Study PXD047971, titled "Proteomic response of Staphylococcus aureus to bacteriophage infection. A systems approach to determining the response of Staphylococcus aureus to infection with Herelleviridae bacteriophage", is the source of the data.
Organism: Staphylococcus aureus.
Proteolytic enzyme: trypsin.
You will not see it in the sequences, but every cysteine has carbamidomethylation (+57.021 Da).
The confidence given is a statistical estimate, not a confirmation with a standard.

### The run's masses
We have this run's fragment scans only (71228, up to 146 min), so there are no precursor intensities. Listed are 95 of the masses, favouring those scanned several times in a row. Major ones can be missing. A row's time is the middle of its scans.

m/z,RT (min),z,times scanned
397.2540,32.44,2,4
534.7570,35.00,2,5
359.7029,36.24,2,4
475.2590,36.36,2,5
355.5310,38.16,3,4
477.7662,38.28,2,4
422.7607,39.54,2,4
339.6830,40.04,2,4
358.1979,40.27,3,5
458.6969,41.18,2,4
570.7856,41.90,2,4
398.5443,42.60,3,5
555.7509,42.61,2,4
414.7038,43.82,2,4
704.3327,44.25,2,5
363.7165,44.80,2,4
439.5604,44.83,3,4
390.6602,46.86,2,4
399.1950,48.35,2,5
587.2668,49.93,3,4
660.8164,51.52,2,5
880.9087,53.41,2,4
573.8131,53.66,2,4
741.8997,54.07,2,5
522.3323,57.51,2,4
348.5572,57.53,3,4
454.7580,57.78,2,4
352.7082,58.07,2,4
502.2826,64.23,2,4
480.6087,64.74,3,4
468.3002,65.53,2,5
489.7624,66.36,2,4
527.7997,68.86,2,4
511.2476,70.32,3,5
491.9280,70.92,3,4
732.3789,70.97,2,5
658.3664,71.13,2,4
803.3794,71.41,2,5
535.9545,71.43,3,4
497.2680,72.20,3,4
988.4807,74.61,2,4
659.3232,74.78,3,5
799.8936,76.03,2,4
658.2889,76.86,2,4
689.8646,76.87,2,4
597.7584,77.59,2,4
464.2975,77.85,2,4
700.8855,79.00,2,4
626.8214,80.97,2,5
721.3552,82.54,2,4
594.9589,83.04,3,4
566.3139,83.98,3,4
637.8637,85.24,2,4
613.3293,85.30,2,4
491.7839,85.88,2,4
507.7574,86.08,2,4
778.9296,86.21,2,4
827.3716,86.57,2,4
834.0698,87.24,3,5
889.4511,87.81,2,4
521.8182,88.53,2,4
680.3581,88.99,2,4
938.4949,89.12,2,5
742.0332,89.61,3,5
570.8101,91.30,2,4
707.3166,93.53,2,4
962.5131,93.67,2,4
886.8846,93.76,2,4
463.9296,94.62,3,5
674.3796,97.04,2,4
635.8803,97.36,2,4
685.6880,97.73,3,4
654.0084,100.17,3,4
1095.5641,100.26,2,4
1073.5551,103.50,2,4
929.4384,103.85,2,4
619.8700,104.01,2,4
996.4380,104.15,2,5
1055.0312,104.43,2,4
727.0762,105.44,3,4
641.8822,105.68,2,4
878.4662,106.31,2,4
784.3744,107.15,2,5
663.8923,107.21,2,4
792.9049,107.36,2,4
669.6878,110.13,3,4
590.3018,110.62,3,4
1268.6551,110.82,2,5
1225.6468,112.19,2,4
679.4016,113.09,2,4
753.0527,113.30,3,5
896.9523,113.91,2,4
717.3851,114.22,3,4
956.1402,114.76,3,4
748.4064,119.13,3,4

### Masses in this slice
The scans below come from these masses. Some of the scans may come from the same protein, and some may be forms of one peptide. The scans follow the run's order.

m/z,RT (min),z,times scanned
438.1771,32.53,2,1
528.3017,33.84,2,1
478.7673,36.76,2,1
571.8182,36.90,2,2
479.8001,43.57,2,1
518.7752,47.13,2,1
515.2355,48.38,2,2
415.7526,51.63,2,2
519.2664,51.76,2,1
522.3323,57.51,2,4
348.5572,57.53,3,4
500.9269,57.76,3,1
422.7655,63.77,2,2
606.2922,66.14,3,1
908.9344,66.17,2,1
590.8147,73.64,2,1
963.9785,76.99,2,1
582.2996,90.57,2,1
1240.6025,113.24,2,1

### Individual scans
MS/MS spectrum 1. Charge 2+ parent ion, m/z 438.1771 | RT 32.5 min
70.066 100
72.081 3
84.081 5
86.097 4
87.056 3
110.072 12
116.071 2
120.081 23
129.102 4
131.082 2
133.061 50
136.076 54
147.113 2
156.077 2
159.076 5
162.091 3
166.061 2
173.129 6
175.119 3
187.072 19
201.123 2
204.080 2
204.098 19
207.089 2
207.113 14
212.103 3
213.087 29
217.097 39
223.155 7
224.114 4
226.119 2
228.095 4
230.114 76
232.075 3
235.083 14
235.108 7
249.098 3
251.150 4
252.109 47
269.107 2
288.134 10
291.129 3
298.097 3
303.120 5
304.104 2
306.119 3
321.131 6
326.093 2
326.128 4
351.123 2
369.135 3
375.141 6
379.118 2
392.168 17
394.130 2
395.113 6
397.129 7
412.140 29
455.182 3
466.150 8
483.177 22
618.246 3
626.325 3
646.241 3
Peptide matches:
  NHCAYPN, fairly high
From: Transcriptional regulator (ACR79_14045, W8TSD0)
Assignments:
- 70.066: Imm-P
- 87.056: a1
- 110.072: Imm-H
- 133.061: y1
- 136.076: Imm-Y
- 204.080: int(CA-CO)
- 207.113: int(AY-CO)
- 212.103: y2-H2O
- 213.087: y2-NH3
- 224.114: a2
- 230.114: y2
- 232.075: int(CA)
- 235.083: b2-NH3
- 235.108: int(AY)
- 252.109: b2
- 298.097: int(HC)
- 369.135: int(HCA)
- 394.130: b3-H2O
- 395.113: b3-NH3
- 412.140: b3
- 455.182: a4
- 466.150: b4-NH3
- 483.177: b4
- 618.246: a5
- 646.241: b5

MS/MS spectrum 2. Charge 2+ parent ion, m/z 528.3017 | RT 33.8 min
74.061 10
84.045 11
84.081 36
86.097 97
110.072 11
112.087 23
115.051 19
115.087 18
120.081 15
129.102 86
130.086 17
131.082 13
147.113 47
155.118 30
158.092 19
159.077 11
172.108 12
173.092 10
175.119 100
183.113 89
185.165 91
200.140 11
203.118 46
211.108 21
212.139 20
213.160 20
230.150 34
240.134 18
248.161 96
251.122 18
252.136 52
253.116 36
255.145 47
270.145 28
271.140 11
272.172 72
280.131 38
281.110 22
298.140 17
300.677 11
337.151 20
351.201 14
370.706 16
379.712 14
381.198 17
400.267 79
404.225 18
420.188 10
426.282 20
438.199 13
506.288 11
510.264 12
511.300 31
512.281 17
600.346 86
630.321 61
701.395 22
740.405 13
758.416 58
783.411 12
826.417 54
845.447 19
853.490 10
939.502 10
Peptide matches:
  VIGRPETQR, fairly high
From: Large ribosomal subunit protein uL30 (rpmD, P0A0F9)
Assignments:
- 74.061: Imm-T
- 84.045: Imm-E-H2O
- 86.097: Imm-L/I
- 112.087: Imm-R-NH3
- 158.092: y1-NH3
- 175.119: y1
- 185.165: a2
- 213.160: b2
- 404.225: y3
- 426.282: b4
- 630.321: y5
- 826.417: y7-NH3
- 939.502: y8-NH3

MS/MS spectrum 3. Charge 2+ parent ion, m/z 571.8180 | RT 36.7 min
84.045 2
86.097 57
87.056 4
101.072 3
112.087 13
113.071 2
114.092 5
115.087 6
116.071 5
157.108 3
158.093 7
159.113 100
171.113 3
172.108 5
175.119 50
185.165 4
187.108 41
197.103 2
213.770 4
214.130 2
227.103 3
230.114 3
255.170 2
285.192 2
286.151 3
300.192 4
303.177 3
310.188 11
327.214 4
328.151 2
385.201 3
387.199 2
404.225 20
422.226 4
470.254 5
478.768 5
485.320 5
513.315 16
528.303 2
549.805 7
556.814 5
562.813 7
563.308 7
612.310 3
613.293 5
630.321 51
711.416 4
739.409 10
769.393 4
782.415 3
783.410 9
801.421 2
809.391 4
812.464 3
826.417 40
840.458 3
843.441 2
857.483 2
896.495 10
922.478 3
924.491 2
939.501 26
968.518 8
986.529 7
Relative to scan 2, the neutral mass is about 87.03 Da heavier. The peaks in common include that scan's y1, y3 and y5. Moved by the same mass: that scan's b2 to 300.192 (b3 here), b4 to 513.315 (b5 here).
Peptide matches:
  SVIGRPETQR, high
From: Large ribosomal subunit protein uL30 (rpmD, P0A0F9)
Assignments:
- 84.045: Imm-E-H2O
- 86.097: Imm-L/I
- 101.072: Imm-Q
- 112.087: Imm-R-NH3
- 157.108: y1-H2O
- 158.093: y1-NH3
- 159.113: a2
- 171.113: int(IG)
- 175.119: y1
- 187.108: b2
- 214.130: int(GR)
- 227.103: int(PE)
- 230.114: int(TQ)
- 286.151: y2-NH3
- 300.192: b3
- 303.177: y2
- 327.214: int(IGR)
- 328.151: int(PET)
- 385.201: y6-NH3 2+
- 387.199: y3-NH3
- 404.225: y3
- 422.226: y7 2+
- 470.254: y8-NH3 2+
- 478.768: y8 2+
- 485.320: a5
- 513.315: b5
- 528.303: y9 2+
- 562.813: p-H2O 2+
- 563.308: p-NH3 2+
- 612.310: y5-H2O
- 613.293: y5-NH3
- 630.321: y5
- 711.416: a7
- 739.409: b7
- 769.393: y6-NH3
- 812.464: a8
- 826.417: y7-NH3
- 840.458: b8
- 843.441: y7
- 939.501: y8-NH3
- 968.518: b9

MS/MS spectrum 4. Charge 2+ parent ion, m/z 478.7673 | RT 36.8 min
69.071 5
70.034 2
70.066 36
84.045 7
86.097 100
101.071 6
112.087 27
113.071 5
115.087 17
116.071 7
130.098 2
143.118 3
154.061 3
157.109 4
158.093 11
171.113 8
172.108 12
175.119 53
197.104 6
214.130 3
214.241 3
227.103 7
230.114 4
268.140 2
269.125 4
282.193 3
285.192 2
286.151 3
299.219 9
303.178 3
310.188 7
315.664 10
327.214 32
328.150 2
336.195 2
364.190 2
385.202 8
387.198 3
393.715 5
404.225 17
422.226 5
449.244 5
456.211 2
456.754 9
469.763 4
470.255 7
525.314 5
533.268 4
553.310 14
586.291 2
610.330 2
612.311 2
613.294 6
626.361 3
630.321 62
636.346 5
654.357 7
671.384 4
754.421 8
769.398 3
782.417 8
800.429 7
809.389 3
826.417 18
Compared with scan 2, the neutral mass is about 99.07 Da lighter. Shared peaks include scan 2's y1, y3 and y5. Shifted by that mass: that scan's b4 to 327.214 (b3 here).
Peptide matches:
  IGRPETQR, high
From: Large ribosomal subunit protein uL30 (rpmD, P0A0F9)
Assignments:
- 70.066: Imm-P
- 84.045: Imm-E-H2O
- 86.097: Imm-L/I
- 101.071: Imm-Q
- 112.087: Imm-R-NH3
- 143.118: a2
- 157.109: y1-H2O
- 158.093: y1-NH3
- 171.113: b2
- 175.119: y1
- 214.130: int(GR)
- 227.103: int(PE)
- 230.114: int(TQ)
- 286.151: y2-NH3
- 299.219: a3
- 303.178: y2
- 310.188: b3-NH3
- 315.664: y5 2+
- 327.214: b3
- 328.150: int(PET)
- 385.202: y6-NH3 2+
- 387.198: y3-NH3
- 393.715: y6 2+
- 404.225: y3
- 422.226: y7 2+
- 456.211: int(PETQ)
- 469.763: p-H2O 2+
- 470.255: p-NH3 2+
- 525.314: a5
- 533.268: y4
- 553.310: b5
- 612.311: y5-H2O
- 613.294: y5-NH3
- 626.361: a6
- 630.321: y5
- 636.346: b6-H2O
- 654.357: b6
- 754.421: a7
- 769.398: y6-NH3
- 782.417: b7
- 826.417: y7-NH3

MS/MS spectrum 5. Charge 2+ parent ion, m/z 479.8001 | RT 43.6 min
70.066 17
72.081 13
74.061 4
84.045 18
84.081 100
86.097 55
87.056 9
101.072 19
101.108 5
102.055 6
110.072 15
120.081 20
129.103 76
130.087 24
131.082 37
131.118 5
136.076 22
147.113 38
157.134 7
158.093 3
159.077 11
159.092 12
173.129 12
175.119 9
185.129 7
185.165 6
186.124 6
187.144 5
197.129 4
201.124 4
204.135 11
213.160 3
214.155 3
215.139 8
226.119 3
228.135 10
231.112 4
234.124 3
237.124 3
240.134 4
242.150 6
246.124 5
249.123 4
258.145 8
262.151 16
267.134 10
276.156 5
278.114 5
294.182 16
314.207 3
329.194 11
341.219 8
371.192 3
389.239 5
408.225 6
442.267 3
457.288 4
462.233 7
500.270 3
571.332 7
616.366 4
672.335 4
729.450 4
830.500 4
Peptide matches:
  KTLVQIEK, high
From: Transcriptional regulator (ACR79_14045, W8TSD0)
Assignments:
- 72.081: Imm-V
- 74.061: Imm-T
- 84.045: Imm-E-H2O
- 84.081: Imm-K-NH3
- 86.097: Imm-L/I
- 101.072: Imm-Q
- 101.108: a1
- 102.055: Imm-E
- 129.103: y1-H2O
- 130.087: y1-NH3
- 147.113: y1
- 258.145: y2-H2O
- 276.156: y2
- 314.207: int(TLV)
- 341.219: int(LVQ)
- 371.192: int(QIE)
- 389.239: y3
- 442.267: int(TLVQ)
- 500.270: y4-NH3
- 616.366: y5
- 729.450: y6
- 830.500: y7

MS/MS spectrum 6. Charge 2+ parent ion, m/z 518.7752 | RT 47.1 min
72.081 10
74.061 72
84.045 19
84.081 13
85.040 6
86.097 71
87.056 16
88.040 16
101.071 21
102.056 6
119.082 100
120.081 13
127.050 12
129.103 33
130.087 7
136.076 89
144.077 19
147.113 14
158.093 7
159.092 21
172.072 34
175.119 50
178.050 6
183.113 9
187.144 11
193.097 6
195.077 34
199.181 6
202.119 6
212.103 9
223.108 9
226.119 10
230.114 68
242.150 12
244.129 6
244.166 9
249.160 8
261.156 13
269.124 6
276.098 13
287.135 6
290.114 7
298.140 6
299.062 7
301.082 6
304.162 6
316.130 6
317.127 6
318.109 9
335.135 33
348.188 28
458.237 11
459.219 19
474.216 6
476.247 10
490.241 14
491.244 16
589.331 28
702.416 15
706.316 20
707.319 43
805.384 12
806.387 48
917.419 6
Peptide matches:
  NGYILQSNK, high
From: Transcriptional regulator (ACR79_14045, W8TSD0)
Assignments:
- 84.045: Imm-Q-NH3
- 84.081: Imm-K-NH3
- 86.097: Imm-L/I
- 87.056: a1
- 101.071: Imm-Q
- 129.103: y1-H2O
- 130.087: y1-NH3
- 136.076: Imm-Y
- 144.077: a2
- 147.113: y1
- 172.072: b2
- 230.114: y4-NH3 2+
- 244.129: y2-NH3
- 261.156: y2
- 317.127: b3-H2O
- 318.109: b3-NH3
- 335.135: b3
- 348.188: y3
- 458.237: y4-H2O
- 459.219: y4-NH3
- 476.247: y4
- 589.331: y5
- 702.416: y6

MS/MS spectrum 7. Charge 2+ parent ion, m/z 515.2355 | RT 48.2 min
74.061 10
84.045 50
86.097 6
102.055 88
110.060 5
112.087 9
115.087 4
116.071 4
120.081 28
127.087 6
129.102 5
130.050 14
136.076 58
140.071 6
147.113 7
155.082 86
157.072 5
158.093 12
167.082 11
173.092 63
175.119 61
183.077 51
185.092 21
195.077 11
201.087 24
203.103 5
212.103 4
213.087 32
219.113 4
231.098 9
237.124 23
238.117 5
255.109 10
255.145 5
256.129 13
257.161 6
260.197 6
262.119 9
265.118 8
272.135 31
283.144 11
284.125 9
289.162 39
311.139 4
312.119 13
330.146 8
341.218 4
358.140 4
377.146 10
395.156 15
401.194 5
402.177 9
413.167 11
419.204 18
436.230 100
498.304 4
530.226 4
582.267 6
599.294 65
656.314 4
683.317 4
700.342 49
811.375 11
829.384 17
Peptide matches:
  EAETYFNR, high
From: Transcriptional regulator (ACR79_14045, W8TSD0)
Assignments:
- 74.061: Imm-T
- 84.045: Imm-E-H2O
- 102.055: a1
- 112.087: Imm-R-NH3
- 120.081: Imm-F
- 136.076: Imm-Y
- 158.093: y1-NH3
- 173.092: a2
- 175.119: y1
- 183.077: b2-H2O
- 201.087: b2
- 203.103: int(ET-CO)
- 213.087: int(ET-H2O)
- 231.098: int(ET)
- 237.124: int(TY-CO)
- 262.119: int(FN)
- 265.118: int(TY)
- 272.135: y2-NH3
- 283.144: int(YF-CO)
- 289.162: y2
- 311.139: int(YF)
- 312.119: b3-H2O
- 413.167: b4-H2O
- 419.204: y3-NH3
- 436.230: y3
- 582.267: y4-NH3
- 599.294: y4
- 683.317: y5-NH3
- 700.342: y5
- 811.375: y6-H2O
- 829.384: y6

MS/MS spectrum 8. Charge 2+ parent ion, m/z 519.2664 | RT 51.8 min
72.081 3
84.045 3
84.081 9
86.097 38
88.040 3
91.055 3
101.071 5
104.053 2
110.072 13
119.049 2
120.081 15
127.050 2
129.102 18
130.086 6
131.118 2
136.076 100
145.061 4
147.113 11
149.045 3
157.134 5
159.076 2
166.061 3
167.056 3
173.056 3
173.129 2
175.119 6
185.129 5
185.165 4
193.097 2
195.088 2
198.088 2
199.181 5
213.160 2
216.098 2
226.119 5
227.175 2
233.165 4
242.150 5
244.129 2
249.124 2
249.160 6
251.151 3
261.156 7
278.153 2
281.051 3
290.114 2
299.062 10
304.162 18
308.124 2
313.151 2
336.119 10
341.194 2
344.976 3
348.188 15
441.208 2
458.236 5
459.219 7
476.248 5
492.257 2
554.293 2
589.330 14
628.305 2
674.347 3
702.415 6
Against scan 6, the neutral mass is about 0.98 Da heavier. Shared peaks include scan 6's y1, y2, y3, y4, y5 and y6. Shifted by that mass: that scan's b2 to 173.056, b3 to 336.119.
Peptide matches:
  N[+0.9840]GYILQSNK, high
From: Transcriptional regulator (ACR79_14045, W8TSD0)
Assignments:
- 84.045: Imm-Q-NH3
- 84.081: Imm-K-NH3
- 86.097: Imm-L/I
- 88.040: a1
- 101.071: Imm-Q
- 129.102: y1-H2O
- 130.086: y1-NH3
- 136.076: Imm-Y
- 145.061: a2
- 147.113: y1
- 173.056: b2
- 198.088: int(QS-H2O)
- 199.181: int(IL-CO)
- 216.098: int(QS)
- 227.175: int(IL)
- 242.150: int(LQ)
- 244.129: y2-NH3
- 261.156: y2
- 308.124: a3
- 336.119: b3
- 348.188: y3
- 458.236: y4-H2O
- 459.219: y4-NH3
- 476.248: y4
- 589.330: y5
- 702.415: y6

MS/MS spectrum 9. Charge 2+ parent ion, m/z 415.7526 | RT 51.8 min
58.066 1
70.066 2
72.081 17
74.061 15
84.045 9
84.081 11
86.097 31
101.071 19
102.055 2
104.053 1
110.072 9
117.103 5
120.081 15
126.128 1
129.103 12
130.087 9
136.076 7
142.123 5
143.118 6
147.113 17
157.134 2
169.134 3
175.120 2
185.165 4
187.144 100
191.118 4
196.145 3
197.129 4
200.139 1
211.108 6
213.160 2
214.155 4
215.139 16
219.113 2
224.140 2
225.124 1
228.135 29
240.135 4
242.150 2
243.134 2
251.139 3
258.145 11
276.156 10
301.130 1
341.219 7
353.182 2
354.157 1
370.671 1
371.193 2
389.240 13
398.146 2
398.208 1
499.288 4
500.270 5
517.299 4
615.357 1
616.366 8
Compared with scan 5, the neutral mass is about 128.10 Da lighter. Recurring here: that scan's y1, y2, y3 and y5.
Peptide matches:
  TLVQIEK, high
From: Transcriptional regulator (ACR79_14045, W8TSD0)
Assignments:
- 72.081: Imm-V
- 74.061: a1
- 84.045: Imm-E-H2O
- 84.081: Imm-K-NH3
- 86.097: Imm-L/I
- 101.071: Imm-Q
- 102.055: Imm-E
- 129.103: y1-H2O
- 130.087: y1-NH3
- 147.113: y1
- 185.165: int(LV-CO)
- 187.144: a2
- 197.129: b2-H2O
- 200.139: int(VQ-CO)
- 213.160: int(LV)
- 214.155: int(QI-CO)
- 215.139: b2
- 225.124: int(IE-H2O)
- 228.135: int(VQ)
- 242.150: int(QI)
- 243.134: int(IE)
- 258.145: y2-H2O
- 276.156: y2
- 341.219: int(LVQ)
- 353.182: int(QIE-H2O)
- 371.193: int(QIE)
- 389.240: y3
- 499.288: y4-H2O
- 500.270: y4-NH3
- 517.299: y4
- 616.366: y5

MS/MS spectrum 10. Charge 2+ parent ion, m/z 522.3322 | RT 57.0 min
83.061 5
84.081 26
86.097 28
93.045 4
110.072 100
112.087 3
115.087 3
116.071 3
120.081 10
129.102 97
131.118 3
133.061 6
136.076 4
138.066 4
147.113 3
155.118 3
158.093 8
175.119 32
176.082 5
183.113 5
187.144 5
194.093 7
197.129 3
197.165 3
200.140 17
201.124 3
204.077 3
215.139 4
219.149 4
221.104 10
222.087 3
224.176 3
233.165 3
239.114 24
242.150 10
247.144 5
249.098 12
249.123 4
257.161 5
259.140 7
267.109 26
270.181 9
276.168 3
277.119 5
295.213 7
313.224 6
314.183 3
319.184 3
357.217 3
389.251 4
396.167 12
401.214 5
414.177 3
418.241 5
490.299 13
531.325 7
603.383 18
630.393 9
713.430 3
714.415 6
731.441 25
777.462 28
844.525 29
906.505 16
Peptide matches:
  AKLQITLTR, high
From: Large ribosomal subunit protein uL30 (rpmD, P0A0F9)
Assignments:
- 84.081: Imm-K-NH3
- 86.097: Imm-L/I
- 112.087: Imm-R-NH3
- 158.093: y1-NH3
- 175.119: y1
- 183.113: b2-NH3
- 200.140: b2
- 259.140: y2-NH3
- 276.168: y2
- 295.213: b3-H2O
- 313.224: b3
- 357.217: y6-H2O 2+
- 389.251: y3
- 490.299: y4
- 603.383: y5
- 713.430: y6-H2O
- 714.415: y6-NH3
- 731.441: y6
- 844.525: y7
Likely co-fragmented peptide: HEFVLSGVR (2+), giving b2 267.109, b3 414.177, y4 418.241, y5 531.325, y6 630.393, y7 777.462, y8 906.505

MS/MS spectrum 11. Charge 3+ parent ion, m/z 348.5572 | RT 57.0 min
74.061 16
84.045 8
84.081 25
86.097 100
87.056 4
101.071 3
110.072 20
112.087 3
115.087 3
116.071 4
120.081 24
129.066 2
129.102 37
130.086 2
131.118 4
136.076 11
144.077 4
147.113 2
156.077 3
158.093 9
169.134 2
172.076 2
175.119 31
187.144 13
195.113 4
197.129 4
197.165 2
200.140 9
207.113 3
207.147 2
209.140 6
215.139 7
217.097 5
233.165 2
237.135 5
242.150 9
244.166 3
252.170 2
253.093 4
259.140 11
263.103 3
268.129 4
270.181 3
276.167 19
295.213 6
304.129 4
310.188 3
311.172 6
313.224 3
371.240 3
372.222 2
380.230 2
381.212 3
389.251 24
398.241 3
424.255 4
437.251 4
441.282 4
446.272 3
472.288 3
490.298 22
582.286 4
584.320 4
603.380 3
Same neutral mass as scan 10, in a different charge state and at about the same time. Shared peaks include scan 10's b2, b3, y1, y2, y3, y4 and y5.
Peptide matches:
  AKLQITLTR, high
From: Large ribosomal subunit protein uL30 (rpmD, P0A0F9)
Assignments:
- 74.061: Imm-T
- 84.045: Imm-Q-NH3
- 84.081: Imm-K-NH3
- 86.097: Imm-L/I
- 101.071: Imm-Q
- 112.087: Imm-R-NH3
- 158.093: y1-NH3
- 175.119: y1
- 187.144: int(IT-CO)
- 197.129: int(IT-H2O)
- 200.140: b2
- 215.139: int(IT)
- 242.150: int(LQ)
- 259.140: y2-NH3
- 276.167: y2
- 295.213: b3-H2O
- 313.224: b3
- 371.240: y3-H2O
- 372.222: y3-NH3
- 389.251: y3
- 424.255: b4-NH3
- 441.282: b4
- 472.288: y4-H2O
- 490.298: y4
- 603.380: y5

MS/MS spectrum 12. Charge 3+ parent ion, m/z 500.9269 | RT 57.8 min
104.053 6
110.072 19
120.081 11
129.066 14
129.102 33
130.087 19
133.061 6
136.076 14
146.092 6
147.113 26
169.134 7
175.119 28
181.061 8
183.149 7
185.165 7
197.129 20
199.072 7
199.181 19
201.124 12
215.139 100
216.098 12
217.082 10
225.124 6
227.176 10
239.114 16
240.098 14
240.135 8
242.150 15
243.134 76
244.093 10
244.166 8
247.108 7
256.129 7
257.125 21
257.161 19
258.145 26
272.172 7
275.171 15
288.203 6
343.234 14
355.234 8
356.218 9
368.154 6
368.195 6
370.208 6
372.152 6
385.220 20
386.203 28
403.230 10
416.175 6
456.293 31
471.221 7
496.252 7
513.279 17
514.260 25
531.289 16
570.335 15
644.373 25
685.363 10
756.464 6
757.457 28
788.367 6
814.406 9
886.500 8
Peptide matches:
  TNSSVVVEDNPAIR, fairly high
From: Large ribosomal subunit protein uL30 (rpmD, P0A0F9)
Assignments:
- 175.119: y1
- 199.072: b2-NH3
- 216.098: b2
- 288.203: y2
- 372.152: b4-H2O
- 456.293: y4
- 471.221: b5-H2O
- 570.335: y5
- 685.363: y6
- 814.406: y7

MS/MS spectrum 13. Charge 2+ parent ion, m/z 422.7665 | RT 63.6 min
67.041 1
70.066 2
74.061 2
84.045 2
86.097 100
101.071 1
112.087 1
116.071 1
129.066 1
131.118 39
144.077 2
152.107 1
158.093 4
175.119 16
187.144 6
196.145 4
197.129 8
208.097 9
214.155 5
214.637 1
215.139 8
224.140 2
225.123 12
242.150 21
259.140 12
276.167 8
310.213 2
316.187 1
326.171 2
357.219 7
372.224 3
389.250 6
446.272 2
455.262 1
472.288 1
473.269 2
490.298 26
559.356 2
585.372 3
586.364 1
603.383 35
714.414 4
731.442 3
Against scan 11, this peptide measures about 199.13 Da lighter. The peaks in common include that scan's y1, y2, y3, y4 and y5. Shifted by that mass: scan 11's b4 to 242.150 (b2 here).
Peptide matches:
  LQITLTR, high
From: Large ribosomal subunit protein uL30 (rpmD, P0A0F9)
Assignments:
- 74.061: Imm-T
- 84.045: Imm-Q-NH3
- 86.097: Imm-L/I
- 101.071: Imm-Q
- 112.087: Imm-R-NH3
- 158.093: y1-NH3
- 175.119: y1
- 187.144: int(IT-CO)
- 197.129: int(IT-H2O)
- 214.155: a2
- 215.139: int(IT)
- 224.140: b2-H2O
- 225.123: b2-NH3
- 242.150: b2
- 259.140: y2-NH3
- 276.167: y2
- 316.187: int(TLT)
- 357.219: y6-H2O 2+
- 372.224: y3-NH3
- 389.250: y3
- 472.288: y4-H2O
- 473.269: y4-NH3
- 490.298: y4
- 585.372: y5-H2O
- 603.383: y5
- 714.414: y6-NH3
- 731.442: y6

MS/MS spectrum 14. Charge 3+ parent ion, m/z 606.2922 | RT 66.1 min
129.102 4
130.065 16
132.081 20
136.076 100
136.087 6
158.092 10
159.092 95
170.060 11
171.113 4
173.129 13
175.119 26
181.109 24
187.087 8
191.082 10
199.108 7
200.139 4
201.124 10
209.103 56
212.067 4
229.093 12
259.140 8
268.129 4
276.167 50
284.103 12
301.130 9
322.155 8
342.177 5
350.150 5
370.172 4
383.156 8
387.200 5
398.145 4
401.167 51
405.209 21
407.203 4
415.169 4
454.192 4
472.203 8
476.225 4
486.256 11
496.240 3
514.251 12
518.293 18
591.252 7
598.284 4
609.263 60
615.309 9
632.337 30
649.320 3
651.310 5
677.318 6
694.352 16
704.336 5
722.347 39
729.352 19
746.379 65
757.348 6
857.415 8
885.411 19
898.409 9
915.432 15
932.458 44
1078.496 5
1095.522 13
Peptide matches:
  HAPTSDIYWNNIETR, high
From: Transcriptional regulator (ACR79_14045, W8TSD0)
Assignments:
- 136.076: Imm-Y
- 158.092: y1-NH3
- 159.092: Imm-W
- 171.113: int(PT-CO)
- 175.119: y1
- 181.109: a2
- 199.108: int(PT)
- 209.103: b2
- 229.093: int(NN)
- 259.140: y2-NH3
- 276.167: y2
- 301.130: int(WN)
- 322.155: int(YW-CO)
- 342.177: int(NNI)
- 350.150: int(YW)
- 387.200: y3-H2O
- 401.167: int(PTSD)
- 405.209: y3
- 407.203: b4
- 415.169: int(WNN)
- 476.225: b5-H2O
- 514.251: int(PTSDI)
- 518.293: y4
- 591.252: b6-H2O
- 609.263: b6
- 615.309: y5-NH3
- 632.337: y5
- 677.318: int(PTSDIY)
- 694.352: a7
- 704.336: b7-H2O
- 722.347: b7
- 729.352: y6-NH3
- 746.379: y6
- 857.415: a8
- 885.411: b8
- 915.432: y7-NH3
- 932.458: y7
- 1078.496: y8-NH3
- 1095.522: y8

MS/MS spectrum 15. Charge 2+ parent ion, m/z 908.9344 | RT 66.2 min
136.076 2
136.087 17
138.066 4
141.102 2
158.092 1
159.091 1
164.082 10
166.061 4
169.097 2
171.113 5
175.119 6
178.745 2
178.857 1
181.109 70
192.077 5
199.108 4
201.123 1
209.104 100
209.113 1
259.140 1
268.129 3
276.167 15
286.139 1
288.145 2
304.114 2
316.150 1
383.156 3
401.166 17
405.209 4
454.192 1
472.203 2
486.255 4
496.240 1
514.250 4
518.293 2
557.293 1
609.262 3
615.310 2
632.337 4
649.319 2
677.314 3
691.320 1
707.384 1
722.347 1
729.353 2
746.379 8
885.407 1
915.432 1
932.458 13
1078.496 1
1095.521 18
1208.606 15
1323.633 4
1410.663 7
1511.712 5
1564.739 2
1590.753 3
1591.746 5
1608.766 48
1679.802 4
Same neutral mass as scan 14, in a different charge state and at about the same time. The peaks in common include scan 14's y1, y2, y3, y4, y5, y6, y7 and y8.
Peptide matches:
  HAPTSDIYWNNIETR, high
From: Transcriptional regulator (ACR79_14045, W8TSD0)
Assignments:
- 136.076: Imm-Y
- 141.102: int(AP-CO)
- 158.092: y1-NH3
- 159.091: Imm-W
- 169.097: int(AP)
- 171.113: int(PT-CO)
- 175.119: y1
- 181.109: a2
- 199.108: int(PT)
- 209.104: b2
- 259.140: y2-NH3
- 268.129: int(PTS-H2O)
- 276.167: y2
- 286.139: int(PTS)
- 288.145: b3-H2O
- 304.114: int(TSD)
- 316.150: int(SDI)
- 401.166: int(PTSD)
- 405.209: y3
- 514.250: int(PTSDI)
- 518.293: y4
- 609.262: b6
- 615.310: y5-NH3
- 632.337: y5
- 677.314: int(PTSDIY)
- 722.347: b7
- 729.353: y6-NH3
- 746.379: y6
- 885.407: b8
- 915.432: y7-NH3
- 932.458: y7
- 1078.496: y8-NH3
- 1095.521: y8
- 1208.606: y9
- 1323.633: y10
- 1410.663: y11
- 1511.712: y12
- 1590.753: y13-H2O
- 1591.746: y13-NH3
- 1608.766: y13
- 1679.802: y14

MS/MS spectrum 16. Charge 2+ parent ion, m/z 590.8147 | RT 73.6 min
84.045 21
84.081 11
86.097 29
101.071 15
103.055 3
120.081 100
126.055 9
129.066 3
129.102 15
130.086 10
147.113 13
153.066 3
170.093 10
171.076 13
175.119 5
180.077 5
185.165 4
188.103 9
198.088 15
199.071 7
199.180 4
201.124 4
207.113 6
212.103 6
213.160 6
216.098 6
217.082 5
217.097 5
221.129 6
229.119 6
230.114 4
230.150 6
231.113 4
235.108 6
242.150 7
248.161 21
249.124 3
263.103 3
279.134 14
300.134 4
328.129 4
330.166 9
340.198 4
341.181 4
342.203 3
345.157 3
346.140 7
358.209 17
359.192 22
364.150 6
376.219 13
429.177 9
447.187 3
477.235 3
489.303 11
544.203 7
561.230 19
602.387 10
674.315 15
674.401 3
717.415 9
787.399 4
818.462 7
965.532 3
Peptide matches:
  QSFTDLIQTK, high
From: Transcriptional regulator (ACR79_14045, W8TSD0)
Assignments:
- 84.045: Imm-Q-NH3
- 84.081: Imm-K-NH3
- 86.097: Imm-L/I
- 101.071: a1
- 120.081: Imm-F
- 129.102: y1-H2O
- 130.086: y1-NH3
- 147.113: y1
- 188.103: a2
- 198.088: b2-H2O
- 199.071: b2-NH3
- 201.124: int(DL-CO)
- 207.113: int(SF-CO)
- 212.103: int(QT-H2O)
- 216.098: b2
- 217.082: int(TD)
- 217.097: int(SF-H2O)
- 221.129: int(FT-CO)
- 229.119: int(DL)
- 230.114: int(QT)
- 230.150: y2-H2O
- 231.113: int(FT-H2O)
- 235.108: int(SF)
- 242.150: int(IQ)
- 248.161: y2
- 249.124: int(FT)
- 330.166: int(TDL)
- 342.203: int(DLI)
- 345.157: b3-H2O
- 346.140: b3-NH3
- 358.209: y3-H2O
- 359.192: y3-NH3
- 364.150: int(FTD)
- 376.219: y3
- 447.187: b4-NH3
- 477.235: int(FTDL)
- 489.303: y4
- 561.230: b5-H2O
- 602.387: y5
- 674.315: b6-H2O
- 717.415: y6
- 787.399: b7-H2O
- 818.462: y7
- 965.532: y8

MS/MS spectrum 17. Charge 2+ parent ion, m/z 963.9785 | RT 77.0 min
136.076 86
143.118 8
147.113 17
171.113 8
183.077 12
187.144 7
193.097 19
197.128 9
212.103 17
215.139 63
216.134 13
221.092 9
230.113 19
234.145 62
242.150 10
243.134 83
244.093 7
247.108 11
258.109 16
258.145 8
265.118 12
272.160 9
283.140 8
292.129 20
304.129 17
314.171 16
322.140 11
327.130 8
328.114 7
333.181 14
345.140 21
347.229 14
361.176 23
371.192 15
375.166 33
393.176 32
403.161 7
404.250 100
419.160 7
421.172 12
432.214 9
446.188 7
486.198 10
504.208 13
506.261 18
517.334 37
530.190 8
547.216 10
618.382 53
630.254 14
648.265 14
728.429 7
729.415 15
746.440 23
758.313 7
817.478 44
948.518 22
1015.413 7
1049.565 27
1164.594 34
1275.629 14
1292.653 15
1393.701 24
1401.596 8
Peptide matches:
  IEAGYTQDTMAQTIGLSK, high
From: Transcriptional regulator (ACR79_14045, W8TSD0)
Assignments:
- 136.076: Imm-Y
- 143.118: int(IG-CO)
- 147.113: y1
- 171.113: int(IG)
- 193.097: int(GY-CO)
- 212.103: int(TQ-H2O)
- 215.139: a2
- 216.134: y2-H2O
- 221.092: int(GY)
- 230.113: int(TQ)
- 234.145: y2
- 243.134: b2
- 244.093: int(QD)
- 247.108: int(YT-H2O)
- 258.109: int(EAG)
- 258.145: int(GLS)
- 265.118: int(YT)
- 272.160: int(TIG)
- 292.129: int(AGY)
- 304.129: int(GYT-H2O)
- 314.171: b3
- 322.140: int(GYT)
- 327.130: int(TQD-H2O)
- 345.140: int(TQD)
- 347.229: y3
- 371.192: b4
- 375.166: int(YTQ-H2O)
- 393.176: int(YTQ)
- 404.250: y4
- 419.160: int(DTMA)
- 421.172: int(EAGY)
- 446.188: int(TQDT)
- 517.334: y5
- 618.382: y6
- 728.429: y7-H2O
- 729.415: y7-NH3
- 746.440: y7
- 817.478: y8
- 948.518: y9
- 1049.565: y10
- 1164.594: y11
- 1275.629: y12-NH3
- 1292.653: y12
- 1393.701: y13

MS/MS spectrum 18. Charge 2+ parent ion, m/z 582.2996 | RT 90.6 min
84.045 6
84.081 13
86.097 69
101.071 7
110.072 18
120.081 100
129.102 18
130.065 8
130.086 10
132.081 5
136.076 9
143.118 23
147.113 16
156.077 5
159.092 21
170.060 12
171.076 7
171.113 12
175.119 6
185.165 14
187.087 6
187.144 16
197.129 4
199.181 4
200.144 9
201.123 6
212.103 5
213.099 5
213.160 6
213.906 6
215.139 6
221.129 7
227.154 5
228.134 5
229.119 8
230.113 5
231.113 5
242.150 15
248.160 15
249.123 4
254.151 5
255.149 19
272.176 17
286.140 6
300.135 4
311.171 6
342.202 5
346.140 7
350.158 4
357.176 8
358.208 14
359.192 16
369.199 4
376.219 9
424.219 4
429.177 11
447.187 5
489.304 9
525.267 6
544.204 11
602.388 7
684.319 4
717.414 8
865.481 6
Against scan 16, the neutral mass is about 17.03 Da lighter. Recurring here: that scan's y1, y2, y3, y4, y5 and y6.
Peptide matches:
  [-17.0265]-QSFTDLIQTK, high
From: Transcriptional regulator (ACR79_14045, W8TSD0)
Assignments:
- 84.045: a1
- 84.081: Imm-K-NH3
- 86.097: Imm-L/I
- 101.071: Imm-Q
- 120.081: Imm-F
- 129.102: y1-H2O
- 130.086: y1-NH3
- 147.113: y1
- 171.076: a2
- 201.123: int(DL-CO)
- 212.103: int(QT-H2O)
- 221.129: int(FT-CO)
- 229.119: int(DL)
- 230.113: int(QT)
- 231.113: int(FT-H2O)
- 242.150: int(IQ)
- 248.160: y2
- 249.123: int(FT)
- 342.202: int(DLI)
- 346.140: b3
- 358.208: y3-H2O
- 359.192: y3-NH3
- 376.219: y3
- 429.177: b4-H2O
- 447.187: b4
- 489.304: y4
- 544.204: b5-H2O
- 602.388: y5
- 717.414: y6

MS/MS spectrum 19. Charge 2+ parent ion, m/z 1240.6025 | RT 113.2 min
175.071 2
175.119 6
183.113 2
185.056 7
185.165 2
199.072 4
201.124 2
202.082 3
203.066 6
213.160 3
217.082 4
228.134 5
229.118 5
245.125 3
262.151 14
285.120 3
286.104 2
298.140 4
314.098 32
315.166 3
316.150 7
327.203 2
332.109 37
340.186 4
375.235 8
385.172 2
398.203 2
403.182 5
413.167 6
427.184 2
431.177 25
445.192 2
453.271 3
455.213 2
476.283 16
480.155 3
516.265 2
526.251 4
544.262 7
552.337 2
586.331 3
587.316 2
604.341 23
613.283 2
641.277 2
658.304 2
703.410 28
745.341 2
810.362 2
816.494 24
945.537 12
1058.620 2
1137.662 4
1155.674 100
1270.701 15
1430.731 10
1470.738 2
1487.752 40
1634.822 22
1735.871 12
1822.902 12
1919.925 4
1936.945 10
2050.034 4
Peptide matches:
  DSEVLNSTFGCDPLEIVQTISR, high
From: Transcriptional regulator (ACR79_14045, W8TSD0)
Assignments:
- 175.071: a2
- 175.119: y1
- 183.113: int(IS-H2O)
- 185.056: b2-H2O
- 185.165: int(VL-CO)
- 199.072: int(SE-H2O)
- 201.124: int(IS)
- 202.082: int(NS)
- 203.066: b2
- 213.160: int(VL)
- 217.082: int(SE)
- 228.134: int(LN)
- 229.118: int(EV)
- 245.125: y2-NH3
- 262.151: y2
- 298.140: int(SEV-H2O)
- 314.098: b3-H2O
- 315.166: int(LNS)
- 316.150: int(SEV)
- 327.203: int(VLN)
- 332.109: b3
- 340.186: int(PLE)
- 375.235: y3
- 403.182: a4
- 413.167: b4-H2O
- 431.177: b4
- 453.271: int(PLEI)
- 455.213: int(DPLE)
- 476.283: y4
- 480.155: int(FGCD)
- 516.265: a5
- 526.251: b5-H2O
- 544.262: b5
- 552.337: int(PLEIV)
- 586.331: y5-H2O
- 587.316: y5-NH3
- 604.341: y5
- 641.277: b6-NH3
- 658.304: b6
- 703.410: y6
- 745.341: b7
- 816.494: y7
- 945.537: y8
- 1058.620: y9
- 1137.662: y10-H2O
- 1155.674: y10
- 1270.701: y11
- 1430.731: y12
- 1470.738: y13-NH3
- 1487.752: y13
- 1634.822: y14
- 1735.871: y15
- 1822.902: y16
- 1919.925: y17-NH3
- 1936.945: y17
- 2050.034: y18

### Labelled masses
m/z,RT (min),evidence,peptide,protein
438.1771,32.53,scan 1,NHCAYPN,Transcriptional regulator (W8TSD0)
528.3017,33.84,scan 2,VIGRPETQR,rpmD
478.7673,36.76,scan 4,IGRPETQR,rpmD
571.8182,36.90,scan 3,SVIGRPETQR,rpmD
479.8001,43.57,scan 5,KTLVQIEK,Transcriptional regulator (W8TSD0)
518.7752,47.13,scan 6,NGYILQSNK,Transcriptional regulator (W8TSD0)
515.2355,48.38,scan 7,EAETYFNR,Transcriptional regulator (W8TSD0)
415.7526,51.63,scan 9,TLVQIEK,Transcriptional regulator (W8TSD0)
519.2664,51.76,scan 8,N[+0.9840]GYILQSNK,Transcriptional regulator (W8TSD0)
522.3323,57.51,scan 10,AKLQITLTR,rpmD
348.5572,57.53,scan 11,AKLQITLTR,rpmD
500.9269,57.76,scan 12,TNSSVVVEDNPAIR,rpmD
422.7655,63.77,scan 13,LQITLTR,rpmD
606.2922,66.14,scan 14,HAPTSDIYWNNIETR,Transcriptional regulator (W8TSD0)
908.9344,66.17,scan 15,HAPTSDIYWNNIETR,Transcriptional regulator (W8TSD0)
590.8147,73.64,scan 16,QSFTDLIQTK,Transcriptional regulator (W8TSD0)
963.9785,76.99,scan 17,IEAGYTQDTMAQTIGLSK,Transcriptional regulator (W8TSD0)
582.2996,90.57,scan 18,[-17.0265]-QSFTDLIQTK,Transcriptional regulator (W8TSD0)
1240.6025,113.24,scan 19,DSEVLNSTFGCDPLEIVQTISR,Transcriptional regulator (W8TSD0)

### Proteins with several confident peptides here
- Scans 1, 5, 6, 7, 8, 9, 14, 15, 16, 17, 18 and 19: 9 peptides of Transcriptional regulator (ACR79_14045, W8TSD0). These scans cover residues 4-13, 19-44, 63-115 and 138-145 of its 154 residues.
- Scans 2, 3, 4, 10, 11, 12 and 13: 6 peptides of Large ribosomal subunit protein uL30 (rpmD, P0A0F9). These scans cover residues 2-20 and 31-44 of its 59 residues.